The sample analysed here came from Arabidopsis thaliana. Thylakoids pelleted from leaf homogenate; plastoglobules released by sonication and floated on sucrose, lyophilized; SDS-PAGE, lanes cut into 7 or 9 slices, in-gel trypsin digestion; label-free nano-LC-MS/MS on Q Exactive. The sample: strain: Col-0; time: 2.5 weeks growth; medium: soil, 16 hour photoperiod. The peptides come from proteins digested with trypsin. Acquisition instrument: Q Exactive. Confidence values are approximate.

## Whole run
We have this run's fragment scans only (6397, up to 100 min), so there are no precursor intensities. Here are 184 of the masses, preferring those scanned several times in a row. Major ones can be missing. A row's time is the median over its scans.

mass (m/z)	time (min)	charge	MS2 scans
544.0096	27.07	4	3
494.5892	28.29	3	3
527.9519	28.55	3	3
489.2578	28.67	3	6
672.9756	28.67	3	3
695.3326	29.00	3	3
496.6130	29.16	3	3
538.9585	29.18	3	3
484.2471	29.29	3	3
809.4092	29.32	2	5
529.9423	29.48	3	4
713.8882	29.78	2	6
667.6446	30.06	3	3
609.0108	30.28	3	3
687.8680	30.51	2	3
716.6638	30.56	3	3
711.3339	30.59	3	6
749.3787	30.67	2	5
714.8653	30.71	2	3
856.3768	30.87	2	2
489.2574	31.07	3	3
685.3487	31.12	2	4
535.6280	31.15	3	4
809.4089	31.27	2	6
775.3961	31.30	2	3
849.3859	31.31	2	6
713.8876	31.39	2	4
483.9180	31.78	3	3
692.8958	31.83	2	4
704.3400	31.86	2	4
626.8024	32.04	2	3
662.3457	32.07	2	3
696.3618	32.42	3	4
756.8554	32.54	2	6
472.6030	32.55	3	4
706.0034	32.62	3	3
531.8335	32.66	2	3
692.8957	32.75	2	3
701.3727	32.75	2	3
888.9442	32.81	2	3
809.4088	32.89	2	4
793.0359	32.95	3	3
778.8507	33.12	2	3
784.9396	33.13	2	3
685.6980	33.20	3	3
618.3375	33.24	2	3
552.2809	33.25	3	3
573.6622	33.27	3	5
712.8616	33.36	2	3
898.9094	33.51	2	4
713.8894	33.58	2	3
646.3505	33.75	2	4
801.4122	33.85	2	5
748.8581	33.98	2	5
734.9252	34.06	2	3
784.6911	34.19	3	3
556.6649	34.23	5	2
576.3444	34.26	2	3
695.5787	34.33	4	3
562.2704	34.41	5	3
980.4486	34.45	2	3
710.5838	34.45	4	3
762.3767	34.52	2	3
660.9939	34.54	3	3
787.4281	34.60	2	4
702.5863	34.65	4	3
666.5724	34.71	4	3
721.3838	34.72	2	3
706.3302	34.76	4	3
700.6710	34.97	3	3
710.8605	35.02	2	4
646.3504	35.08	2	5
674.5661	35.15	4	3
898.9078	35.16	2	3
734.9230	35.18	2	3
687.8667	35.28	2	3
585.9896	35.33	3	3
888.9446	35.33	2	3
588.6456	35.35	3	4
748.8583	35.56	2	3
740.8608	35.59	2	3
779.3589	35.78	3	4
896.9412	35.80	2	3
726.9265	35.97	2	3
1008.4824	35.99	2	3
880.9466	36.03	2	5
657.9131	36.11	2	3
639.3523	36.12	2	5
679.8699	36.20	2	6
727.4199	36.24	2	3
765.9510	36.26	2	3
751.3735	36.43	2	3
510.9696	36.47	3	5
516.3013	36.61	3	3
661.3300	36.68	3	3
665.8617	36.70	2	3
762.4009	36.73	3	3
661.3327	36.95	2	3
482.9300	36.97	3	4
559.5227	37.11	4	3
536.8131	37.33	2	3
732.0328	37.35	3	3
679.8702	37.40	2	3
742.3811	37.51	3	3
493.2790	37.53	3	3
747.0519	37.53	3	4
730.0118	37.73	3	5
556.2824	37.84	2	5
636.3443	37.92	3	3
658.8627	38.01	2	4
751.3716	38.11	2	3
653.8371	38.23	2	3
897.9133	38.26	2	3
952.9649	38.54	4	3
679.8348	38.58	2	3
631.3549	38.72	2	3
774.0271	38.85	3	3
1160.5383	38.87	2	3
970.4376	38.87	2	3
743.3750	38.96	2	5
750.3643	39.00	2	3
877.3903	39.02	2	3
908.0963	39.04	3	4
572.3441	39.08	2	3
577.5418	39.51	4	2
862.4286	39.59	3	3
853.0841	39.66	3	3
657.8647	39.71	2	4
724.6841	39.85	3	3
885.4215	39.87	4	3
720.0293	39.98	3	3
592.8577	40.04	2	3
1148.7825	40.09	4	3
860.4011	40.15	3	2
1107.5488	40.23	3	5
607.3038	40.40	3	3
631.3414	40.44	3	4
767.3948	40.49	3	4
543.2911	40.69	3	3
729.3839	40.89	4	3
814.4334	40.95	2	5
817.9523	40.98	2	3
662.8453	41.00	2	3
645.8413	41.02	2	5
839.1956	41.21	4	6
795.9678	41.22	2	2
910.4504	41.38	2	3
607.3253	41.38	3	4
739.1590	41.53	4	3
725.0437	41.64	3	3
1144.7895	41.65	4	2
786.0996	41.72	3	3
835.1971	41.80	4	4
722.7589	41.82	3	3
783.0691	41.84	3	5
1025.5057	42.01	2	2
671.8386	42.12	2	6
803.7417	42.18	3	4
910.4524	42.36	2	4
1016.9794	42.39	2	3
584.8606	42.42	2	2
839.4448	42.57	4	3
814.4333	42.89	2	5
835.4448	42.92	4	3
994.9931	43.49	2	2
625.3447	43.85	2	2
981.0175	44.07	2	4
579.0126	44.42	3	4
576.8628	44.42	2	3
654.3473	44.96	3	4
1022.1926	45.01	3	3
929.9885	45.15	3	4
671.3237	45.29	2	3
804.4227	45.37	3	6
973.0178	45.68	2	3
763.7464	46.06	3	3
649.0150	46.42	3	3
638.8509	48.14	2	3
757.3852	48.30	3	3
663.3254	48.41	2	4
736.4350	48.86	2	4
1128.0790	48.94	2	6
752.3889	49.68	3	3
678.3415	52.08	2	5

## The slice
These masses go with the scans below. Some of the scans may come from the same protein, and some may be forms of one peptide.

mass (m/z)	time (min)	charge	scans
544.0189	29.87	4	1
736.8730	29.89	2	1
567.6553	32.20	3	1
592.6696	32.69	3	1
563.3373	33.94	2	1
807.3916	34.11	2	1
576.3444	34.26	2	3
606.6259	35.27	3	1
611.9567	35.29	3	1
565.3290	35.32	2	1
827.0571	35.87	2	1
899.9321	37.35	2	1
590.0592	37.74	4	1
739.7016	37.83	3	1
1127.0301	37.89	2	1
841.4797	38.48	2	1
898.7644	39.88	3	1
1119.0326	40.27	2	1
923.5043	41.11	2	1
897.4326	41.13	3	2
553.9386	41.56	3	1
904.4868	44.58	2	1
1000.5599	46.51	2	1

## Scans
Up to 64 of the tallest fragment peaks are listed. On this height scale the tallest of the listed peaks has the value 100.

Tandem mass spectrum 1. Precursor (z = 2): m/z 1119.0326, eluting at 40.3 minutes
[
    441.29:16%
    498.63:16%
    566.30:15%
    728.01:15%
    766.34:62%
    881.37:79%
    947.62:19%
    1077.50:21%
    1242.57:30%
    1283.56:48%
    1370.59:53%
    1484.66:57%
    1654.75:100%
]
Peaks accounted for:
- 766.34: y8
- 881.37: y9
- 1283.56: y13
- 1370.59: y14
- 1654.75: y17
- 566.30: b7-NH3
Possible peptides: {"GLAGGLNGLNSSAMIDGGDFDGAK": "90%"}
Source protein: Protochlorophyllide reductase B, chloroplastic (PORB, P21218)

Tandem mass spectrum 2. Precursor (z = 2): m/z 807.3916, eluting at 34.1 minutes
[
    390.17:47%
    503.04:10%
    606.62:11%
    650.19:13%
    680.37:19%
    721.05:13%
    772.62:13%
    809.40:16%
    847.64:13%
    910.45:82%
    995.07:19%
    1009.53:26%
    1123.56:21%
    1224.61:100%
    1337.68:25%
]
Peaks accounted for:
- 680.37: y6
- 809.40: y7
- 910.45: y8
- 1009.53: y9
- 1123.56: y10
- 1224.61: y11
- 1337.68: y12
- 390.17: b3
Possible peptides: {"M[+15.9949]EITNVTEYDAIAK": "99%"}
Source protein: Glycolate oxidase 1 (GLO1, Q9LRR9) (or a close relative)

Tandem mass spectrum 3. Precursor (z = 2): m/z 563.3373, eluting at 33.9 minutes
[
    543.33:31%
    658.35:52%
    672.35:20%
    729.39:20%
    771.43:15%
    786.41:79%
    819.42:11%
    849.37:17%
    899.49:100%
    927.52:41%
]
Peaks accounted for:
- 543.33: y5
- 729.39: y7
- 786.41: y8
- 899.49: y9
Possible peptides: {"LILGADSPAIR": "99%"}
Source protein: Aspartate aminotransferase 3, chloroplastic (ASP3, P46644)

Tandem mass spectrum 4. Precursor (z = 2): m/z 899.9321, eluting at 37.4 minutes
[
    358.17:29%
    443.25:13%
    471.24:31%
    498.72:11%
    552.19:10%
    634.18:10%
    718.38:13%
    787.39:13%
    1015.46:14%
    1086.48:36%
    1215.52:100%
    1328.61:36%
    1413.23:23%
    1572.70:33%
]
Peaks accounted for:
- 1086.48: y9
- 1215.52: y10
- 1328.61: y11
- 471.24: b4
Possible peptides: {"ILDEIEANDYNNFTK": "90%"}
Source protein: Phytoene synthase 1, chloroplastic (PSY1, P37271)

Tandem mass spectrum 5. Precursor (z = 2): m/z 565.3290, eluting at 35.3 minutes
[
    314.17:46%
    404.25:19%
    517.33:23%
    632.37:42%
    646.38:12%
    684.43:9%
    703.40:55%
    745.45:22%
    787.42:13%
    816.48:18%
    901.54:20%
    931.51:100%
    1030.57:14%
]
Peaks accounted for:
- 404.25: y4
- 517.33: y5
- 703.40: y7
- 816.48: y8
Possible peptides: {"AELLEGLSIGK": "85%", "another sequence or form": "15%"}
Source protein: Alpha/beta-Hydrolases superfamily protein (At5g21950, A0A1P8BDU6)

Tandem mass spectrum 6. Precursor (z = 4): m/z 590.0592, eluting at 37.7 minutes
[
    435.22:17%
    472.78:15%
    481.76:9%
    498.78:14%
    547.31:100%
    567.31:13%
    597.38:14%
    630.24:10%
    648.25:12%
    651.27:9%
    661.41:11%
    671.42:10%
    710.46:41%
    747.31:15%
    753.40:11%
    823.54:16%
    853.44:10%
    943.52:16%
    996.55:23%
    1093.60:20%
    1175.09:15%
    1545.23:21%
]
Peaks accounted for:
- 567.31: y5
- 996.55: y9
- 498.78: y9++
- 1093.60: y10
- 547.31: y10++
- 648.25: b7
- 747.31: b8
- 630.24: b7-H2O
Possible peptides: {"TSDDTGAVVVFTAPPGFKPPEPK": "60%", "another sequence or form": "40%"}
Source protein: GST N-terminal domain-containing protein (Q8LAP7), if the peptide is right

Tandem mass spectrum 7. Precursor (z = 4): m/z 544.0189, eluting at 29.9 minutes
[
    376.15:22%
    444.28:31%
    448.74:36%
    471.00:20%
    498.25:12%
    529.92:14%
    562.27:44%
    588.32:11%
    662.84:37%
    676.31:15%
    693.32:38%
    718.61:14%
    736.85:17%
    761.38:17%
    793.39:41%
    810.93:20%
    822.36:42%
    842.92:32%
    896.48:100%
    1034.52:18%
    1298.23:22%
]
Peaks accounted for:
- 896.48: y8
- 448.74: y8++
- 662.84: y12++
- 793.39: y14++
- 842.92: y15++
- 562.27: y15+++
- 376.15: b3
- 588.32: b5
Possible peptides: {"DLM[+15.9949]IVNM[+15.9949]GPHHPSMHGVLR": "90%"}
Source protein: NAD(P)H-quinone oxidoreductase subunit H, chloroplastic (ndhH, P56753)

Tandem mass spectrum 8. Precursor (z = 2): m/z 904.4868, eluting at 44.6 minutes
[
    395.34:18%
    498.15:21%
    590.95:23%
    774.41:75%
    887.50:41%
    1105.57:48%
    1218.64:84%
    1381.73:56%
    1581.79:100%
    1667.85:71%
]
Peaks accounted for:
- 774.41: y8
- 887.50: y9
- 1105.57: y10
- 1218.64: y11
- 1381.73: y12
- 1581.79: y14
Possible peptides: {"IIAEYIW[+31.9898]IGGSGIDLR": "40%", "another sequence or form": "60%"}
Source protein: Glutamine synthetase, chloroplastic/mitochondrial (GLN2, Q43127), if the peptide is right

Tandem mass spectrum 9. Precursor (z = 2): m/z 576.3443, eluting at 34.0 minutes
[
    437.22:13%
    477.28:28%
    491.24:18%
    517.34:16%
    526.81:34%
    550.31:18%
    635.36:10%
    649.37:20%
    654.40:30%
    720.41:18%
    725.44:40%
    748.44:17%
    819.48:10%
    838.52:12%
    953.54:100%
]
Peaks accounted for:
- 517.34: y5
- 654.40: y6
- 838.52: y8
- 953.54: y9
- 477.28: y9++
- 526.81: y10++
- 748.44: b7
Possible peptides: {"VVDLAHLVASK": "99%"}
Source protein: Glyceraldehyde-3-phosphate dehydrogenase GAPB, chloroplastic (GAPB, P25857)

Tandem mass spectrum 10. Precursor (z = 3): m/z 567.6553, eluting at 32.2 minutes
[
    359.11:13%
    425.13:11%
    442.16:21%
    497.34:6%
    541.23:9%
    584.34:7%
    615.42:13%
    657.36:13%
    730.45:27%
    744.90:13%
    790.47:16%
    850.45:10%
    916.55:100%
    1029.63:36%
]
Peaks accounted for:
- 615.42: y5
- 730.45: y6
- 916.55: y8
- 1029.63: y9
- 744.90: y13++
Possible peptides: {"IVDNETISVDGK[+57.0215]LIK": "35%", "another sequence or form": "65%"}
Source protein: Glyceraldehyde-3-phosphate dehydrogenase GAPB, chloroplastic (GAPB, P25857), if the peptide is right

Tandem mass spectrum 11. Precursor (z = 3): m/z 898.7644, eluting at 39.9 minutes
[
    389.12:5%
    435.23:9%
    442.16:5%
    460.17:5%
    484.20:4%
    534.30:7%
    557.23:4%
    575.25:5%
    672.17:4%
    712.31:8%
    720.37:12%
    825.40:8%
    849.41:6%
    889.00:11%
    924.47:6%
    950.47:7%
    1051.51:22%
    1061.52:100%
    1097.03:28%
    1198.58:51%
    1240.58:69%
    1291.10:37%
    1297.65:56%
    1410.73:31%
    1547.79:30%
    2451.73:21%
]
Peaks accounted for:
- 435.23: y3
- 534.30: y4
- 720.37: y6
- 849.41: y7
- 950.47: y8
- 1051.51: y9
- 1198.58: y10
- 1297.65: y11
- 1410.73: y12
- 1547.79: y13
- 1061.52: y18++
- 1097.03: y19++
- 1240.58: y22++
- 1291.10: y23++
- 484.20: b5-H2O
- 575.25: int PGETW[+3.9949]
- 712.31: int PGETW[+3.9949]H
Possible peptides: {"ITGDDAPGETW[+3.9949]HIVFTTEGEVPYR": "85%", "another sequence or form": "15%"}
Source protein: Ferredoxin--NADP reductase, leaf isozyme 1, chloroplastic (LFNR1, Q9FKW6)

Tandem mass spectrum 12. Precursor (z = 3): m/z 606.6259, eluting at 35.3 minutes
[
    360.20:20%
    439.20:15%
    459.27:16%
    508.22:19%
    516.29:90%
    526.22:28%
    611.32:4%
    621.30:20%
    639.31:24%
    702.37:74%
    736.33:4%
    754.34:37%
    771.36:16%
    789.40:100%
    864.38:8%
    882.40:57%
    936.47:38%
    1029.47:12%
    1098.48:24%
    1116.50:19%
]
Peaks accounted for:
- 360.20: y3
- 459.27: y4
- 516.29: y5
- 702.37: y6
- 789.40: y7
- 936.47: y8
- 439.20: b4
- 639.31: b6
- 754.34: b7
- 882.40: b8
- 1029.47: b9
- 1116.50: b10
- 508.22: b5-H2O
- 621.30: b6-H2O
- 736.33: b7-H2O
- 864.38: b8-H2O
- 1098.48: b10-H2O
- 611.32: a6
Possible peptides: {"HETASIDQFSWGVANR": "99%"}
Source protein: Glutamine synthetase, chloroplastic/mitochondrial (GLN2, Q43127)

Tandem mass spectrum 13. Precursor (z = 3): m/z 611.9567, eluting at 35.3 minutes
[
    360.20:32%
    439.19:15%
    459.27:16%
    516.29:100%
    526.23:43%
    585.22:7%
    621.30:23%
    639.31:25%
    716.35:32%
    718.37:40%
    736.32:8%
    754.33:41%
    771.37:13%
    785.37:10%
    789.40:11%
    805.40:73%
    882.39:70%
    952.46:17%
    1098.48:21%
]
Relative to scan 12, this peptide measures about 15.99 Da heavier. Shared peaks include that scan's b4, b6, b7, b8, y3, y4 and y5. Moved by the same mass: scan 12's y6 to 718.37, y7 to 805.40, y8 to 952.46.
Peaks accounted for:
- 360.20: y3
- 459.27: y4
- 516.29: y5
- 718.37: y6
- 805.40: y7
- 952.46: y8
- 439.19: b4
- 526.23: b5
- 639.31: b6
- 754.33: b7
- 882.39: b8
- 621.30: b6-H2O
- 736.32: b7-H2O
- 1098.48: b10-H2O
Possible peptides: {"HETASIDQFSW[+15.9949]GVANR": "90%"}
Source protein: Glutamine synthetase, chloroplastic/mitochondrial (GLN2, Q43127)

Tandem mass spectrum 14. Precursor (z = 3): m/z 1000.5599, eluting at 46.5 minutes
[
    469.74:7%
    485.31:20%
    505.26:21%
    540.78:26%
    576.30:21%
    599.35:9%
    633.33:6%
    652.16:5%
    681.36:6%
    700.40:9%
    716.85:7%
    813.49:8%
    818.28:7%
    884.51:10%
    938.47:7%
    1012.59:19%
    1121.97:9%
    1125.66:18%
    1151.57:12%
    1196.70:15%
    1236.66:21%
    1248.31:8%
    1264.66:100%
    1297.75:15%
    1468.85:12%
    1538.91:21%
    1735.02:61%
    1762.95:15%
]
Peaks accounted for: none
Possible peptides: no reliable match
Seems to contain ions of: RPQEVGAAEAAALPVAGLTALQALTNPAGLK (3+, m/z 1000.23): y6 599.35, y7 700.40, y8 813.49, y9 884.51, b9 938.47, y10 1012.59, y11 1125.66, y12 1196.70, b13 1264.66, y13 1297.75, y18 1735.02

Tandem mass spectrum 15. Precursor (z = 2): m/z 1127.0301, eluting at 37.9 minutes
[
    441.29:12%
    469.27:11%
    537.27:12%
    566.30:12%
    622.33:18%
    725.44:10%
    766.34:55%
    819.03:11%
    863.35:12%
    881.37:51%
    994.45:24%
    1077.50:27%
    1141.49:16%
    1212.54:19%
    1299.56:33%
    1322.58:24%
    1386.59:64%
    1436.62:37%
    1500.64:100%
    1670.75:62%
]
Against scan 1, the neutral mass is about 15.99 Da heavier. Recurring here: scan 1's y8 and y9. Moved by the same mass: that scan's y13 to 1299.56, y14 to 1386.59, y17 to 1670.75.
Peaks accounted for:
- 537.27: y5
- 766.34: y8
- 881.37: y9
- 994.45: y10
- 1141.49: y11
- 1212.54: y12
- 1299.56: y13
- 1386.59: y14
- 1500.64: y15
- 1670.75: y17
- 469.27: b6
- 863.35: y9-H2O
- 566.30: b7-NH3
- 622.33: b8-H2O
Possible peptides: {"GLAGGLNGLNSSAM[+15.9949]IDGGDFDGAK": "90%"}
Source protein: Protochlorophyllide reductase B, chloroplastic (PORB, P21218)

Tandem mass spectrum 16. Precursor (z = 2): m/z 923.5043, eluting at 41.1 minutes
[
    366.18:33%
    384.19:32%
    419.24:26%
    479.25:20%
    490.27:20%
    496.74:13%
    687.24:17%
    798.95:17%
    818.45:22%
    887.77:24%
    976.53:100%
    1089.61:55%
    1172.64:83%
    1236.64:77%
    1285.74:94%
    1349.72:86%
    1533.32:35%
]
Peaks accounted for:
- 419.24: y3
- 490.27: y4
- 818.45: y8
- 976.53: y10
- 1089.61: y11
- 1236.64: y12
- 1349.72: y13
- 384.19: b4
- 1172.64: y12-CH4SO
- 366.18: b4-H2O
Possible peptides: {"PNATIIM[+15.9949]LGTGTGIAPFR": "90%"}
Source protein: Ferredoxin--NADP reductase, leaf isozyme 1, chloroplastic (LFNR1, Q9FKW6)

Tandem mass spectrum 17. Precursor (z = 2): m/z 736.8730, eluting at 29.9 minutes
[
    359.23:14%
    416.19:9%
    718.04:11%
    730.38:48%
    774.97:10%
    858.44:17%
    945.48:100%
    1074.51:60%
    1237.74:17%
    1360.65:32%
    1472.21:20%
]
Peaks accounted for:
- 730.38: y6
- 858.44: y7
- 945.48: y8
- 1074.51: y9
Possible peptides: {"IGDLESQNQELAR": "90%"}
Source protein: Peroxisomal and mitochondrial division factor 2 (PMD2, Q9SHJ6)

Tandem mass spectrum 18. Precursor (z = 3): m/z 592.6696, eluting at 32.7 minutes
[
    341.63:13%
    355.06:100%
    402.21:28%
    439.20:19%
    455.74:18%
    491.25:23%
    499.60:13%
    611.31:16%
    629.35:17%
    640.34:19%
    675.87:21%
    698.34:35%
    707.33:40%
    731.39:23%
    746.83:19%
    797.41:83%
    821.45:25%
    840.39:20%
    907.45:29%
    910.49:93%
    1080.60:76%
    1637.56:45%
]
Peaks accounted for:
- 611.31: y5
- 698.34: y6
- 797.41: y7
- 910.49: y8
- 1080.60: y10
- 675.87: y14++
- 731.39: y15-NH3++
Possible peptides: {"IAIQAGAAGIIVSNH[+57.0215]GAR": "35%", "another sequence or form": "65%"}
Source protein: Glycolate oxidase 1 (GLO1, Q9LRR9) (or a close relative), if the peptide is right

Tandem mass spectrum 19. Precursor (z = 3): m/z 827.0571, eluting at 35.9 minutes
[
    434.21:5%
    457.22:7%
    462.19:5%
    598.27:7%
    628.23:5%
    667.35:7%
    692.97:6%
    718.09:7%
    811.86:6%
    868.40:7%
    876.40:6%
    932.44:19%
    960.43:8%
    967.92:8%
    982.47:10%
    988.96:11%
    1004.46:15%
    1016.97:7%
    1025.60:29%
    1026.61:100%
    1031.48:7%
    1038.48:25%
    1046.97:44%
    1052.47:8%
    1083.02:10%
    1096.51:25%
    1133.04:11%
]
Peaks accounted for: none
Possible peptides: no confident match

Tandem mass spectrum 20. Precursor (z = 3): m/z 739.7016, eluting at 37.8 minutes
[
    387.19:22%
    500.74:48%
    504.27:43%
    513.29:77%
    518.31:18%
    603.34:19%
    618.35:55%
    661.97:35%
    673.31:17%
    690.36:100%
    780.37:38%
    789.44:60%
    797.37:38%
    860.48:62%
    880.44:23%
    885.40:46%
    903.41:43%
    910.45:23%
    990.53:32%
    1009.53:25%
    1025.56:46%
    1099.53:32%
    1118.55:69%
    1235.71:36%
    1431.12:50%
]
Peaks accounted for:
- 504.27: y4
- 603.34: y5
- 690.36: y6
- 789.44: y7
- 860.48: y8
- 903.41: b8
- 500.74: b9++
- 1099.53: b10
- 387.19: y3-H2O
- 885.40: b8-H2O
Possible peptides: {"TEQAKEESPVEEAVSVVEEK": "90%"}
Source protein: Cytochrome c oxidase subunit 6b-1 (COX6B-1, Q9S7L9)

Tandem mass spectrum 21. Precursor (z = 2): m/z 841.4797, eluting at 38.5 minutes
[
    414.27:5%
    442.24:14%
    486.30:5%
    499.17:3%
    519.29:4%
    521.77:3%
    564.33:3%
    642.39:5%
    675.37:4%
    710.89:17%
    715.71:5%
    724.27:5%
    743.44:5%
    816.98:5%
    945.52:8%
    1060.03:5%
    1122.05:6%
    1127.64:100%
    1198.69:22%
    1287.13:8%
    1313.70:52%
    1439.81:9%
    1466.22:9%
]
Peaks accounted for:
- 486.30: y4
- 642.39: y6
- 743.44: y7
- 1127.64: y11
- 564.33: y11++
- 1198.69: y12
- 1313.70: y13
Possible peptides: {"AIAIDAPSSLTGVTPIR": "90%"}
Source protein: Protein phosphatase 2C 57 (PPH1, P49599)

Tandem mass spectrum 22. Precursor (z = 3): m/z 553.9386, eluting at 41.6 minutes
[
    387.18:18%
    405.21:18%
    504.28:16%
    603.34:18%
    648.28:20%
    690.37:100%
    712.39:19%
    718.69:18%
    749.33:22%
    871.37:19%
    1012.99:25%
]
Peaks accounted for:
- 603.34: y5
- 690.37: y6
- 871.37: b8
- 387.18: y3-H2O
Possible peptides: {"EESPVEEAVSVVEEK": "60%", "another sequence or form": "40%"}
Source protein: Cytochrome c oxidase subunit 6b-1 (COX6B-1, Q9S7L9), if the peptide is right

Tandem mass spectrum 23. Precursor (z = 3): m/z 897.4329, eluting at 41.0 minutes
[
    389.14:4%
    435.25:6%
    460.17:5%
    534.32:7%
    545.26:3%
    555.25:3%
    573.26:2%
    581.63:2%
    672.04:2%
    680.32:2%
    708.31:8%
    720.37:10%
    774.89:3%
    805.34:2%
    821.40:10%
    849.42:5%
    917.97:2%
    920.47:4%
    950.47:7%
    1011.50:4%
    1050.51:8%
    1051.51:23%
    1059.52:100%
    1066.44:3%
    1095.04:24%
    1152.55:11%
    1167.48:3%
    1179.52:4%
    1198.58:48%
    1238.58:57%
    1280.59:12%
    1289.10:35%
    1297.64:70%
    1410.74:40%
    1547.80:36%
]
Relative to scan 11, the neutral mass is about 3.99 Da lighter. Shared peaks include that scan's y6, y7, y8, y9, y10, y11, y12 and y13. Moved by the same mass, divided by the ion's charge: scan 11's y18++ to 1059.52, y19++ to 1095.04, y22++ to 1238.58, y23++ to 1289.10.
Peaks accounted for:
- 720.37: y6
- 849.42: y7
- 950.47: y8
- 1051.51: y9
- 1198.58: y10
- 1297.64: y11
- 1410.74: y12
- 1547.80: y13
- 917.97: y15++
- 1059.52: y18++
- 1095.04: y19++
- 1152.55: y20++
- 1238.58: y22++
- 1289.10: y23++
- 573.26: b6
- 1050.51: y18-H2O++
- 1280.59: y23-NH3++
- 555.25: b6-H2O
- 545.26: a6
- 708.31: int PGETWH
Possible peptides: {"ITGDDAPGETWHIVFTTEGEVPYR": "99%"}
Source protein: Ferredoxin--NADP reductase, leaf isozyme 1, chloroplastic (LFNR1, Q9FKW6)

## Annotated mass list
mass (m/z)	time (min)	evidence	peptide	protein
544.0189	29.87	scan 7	DLM[+15.9949]IVNM[+15.9949]GPHHPSMHGVLR	ndhH
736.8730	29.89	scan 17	IGDLESQNQELAR	PMD2
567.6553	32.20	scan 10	IVDNETISVDGK[+57.0215]LIK (only a guess)	GAPB, if the peptide is right
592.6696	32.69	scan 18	IAIQAGAAGIIVSNH[+57.0215]GAR (only a guess)	GLO1 (or a close relative), if the peptide is right
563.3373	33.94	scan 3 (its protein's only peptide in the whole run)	LILGADSPAIR	ASP3 (rests on one peptide)
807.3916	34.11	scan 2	M[+15.9949]EITNVTEYDAIAK	GLO1 (or a close relative)
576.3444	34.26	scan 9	VVDLAHLVASK	GAPB
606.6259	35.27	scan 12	HETASIDQFSWGVANR	GLN2
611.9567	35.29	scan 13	HETASIDQFSW[+15.9949]GVANR	GLN2
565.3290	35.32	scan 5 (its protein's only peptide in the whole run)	AELLEGLSIGK	Alpha/beta-Hydrolases superfamily protein (A0A1P8BDU6) (rests on one peptide)
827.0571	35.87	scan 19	unassigned	-
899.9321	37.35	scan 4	ILDEIEANDYNNFTK	PSY1
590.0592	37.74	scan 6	TSDDTGAVVVFTAPPGFKPPEPK (uncertain)	GST N-terminal domain-containing protein (Q8LAP7), if the peptide is right
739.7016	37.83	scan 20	TEQAKEESPVEEAVSVVEEK	COX6B-1
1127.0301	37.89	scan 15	GLAGGLNGLNSSAM[+15.9949]IDGGDFDGAK	PORB
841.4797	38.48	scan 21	AIAIDAPSSLTGVTPIR	PPH1
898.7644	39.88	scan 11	ITGDDAPGETW[+3.9949]HIVFTTEGEVPYR	LFNR1
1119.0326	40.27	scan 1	GLAGGLNGLNSSAMIDGGDFDGAK	PORB
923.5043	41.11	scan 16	PNATIIM[+15.9949]LGTGTGIAPFR	LFNR1
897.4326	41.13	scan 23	ITGDDAPGETWHIVFTTEGEVPYR	LFNR1
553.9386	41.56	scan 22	EESPVEEAVSVVEEK (uncertain)	COX6B-1, if the peptide is right
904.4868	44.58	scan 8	IIAEYIW[+31.9898]IGGSGIDLR (only a guess)	GLN2, if the peptide is right
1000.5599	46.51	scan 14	unassigned	-

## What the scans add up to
- Scans 11, 16 and 23: 2 peptides of Ferredoxin--NADP reductase, leaf isozyme 1, chloroplastic (LFNR1, Q9FKW6). These scans cover residues 94-117 and 207-224 of its 360 residues.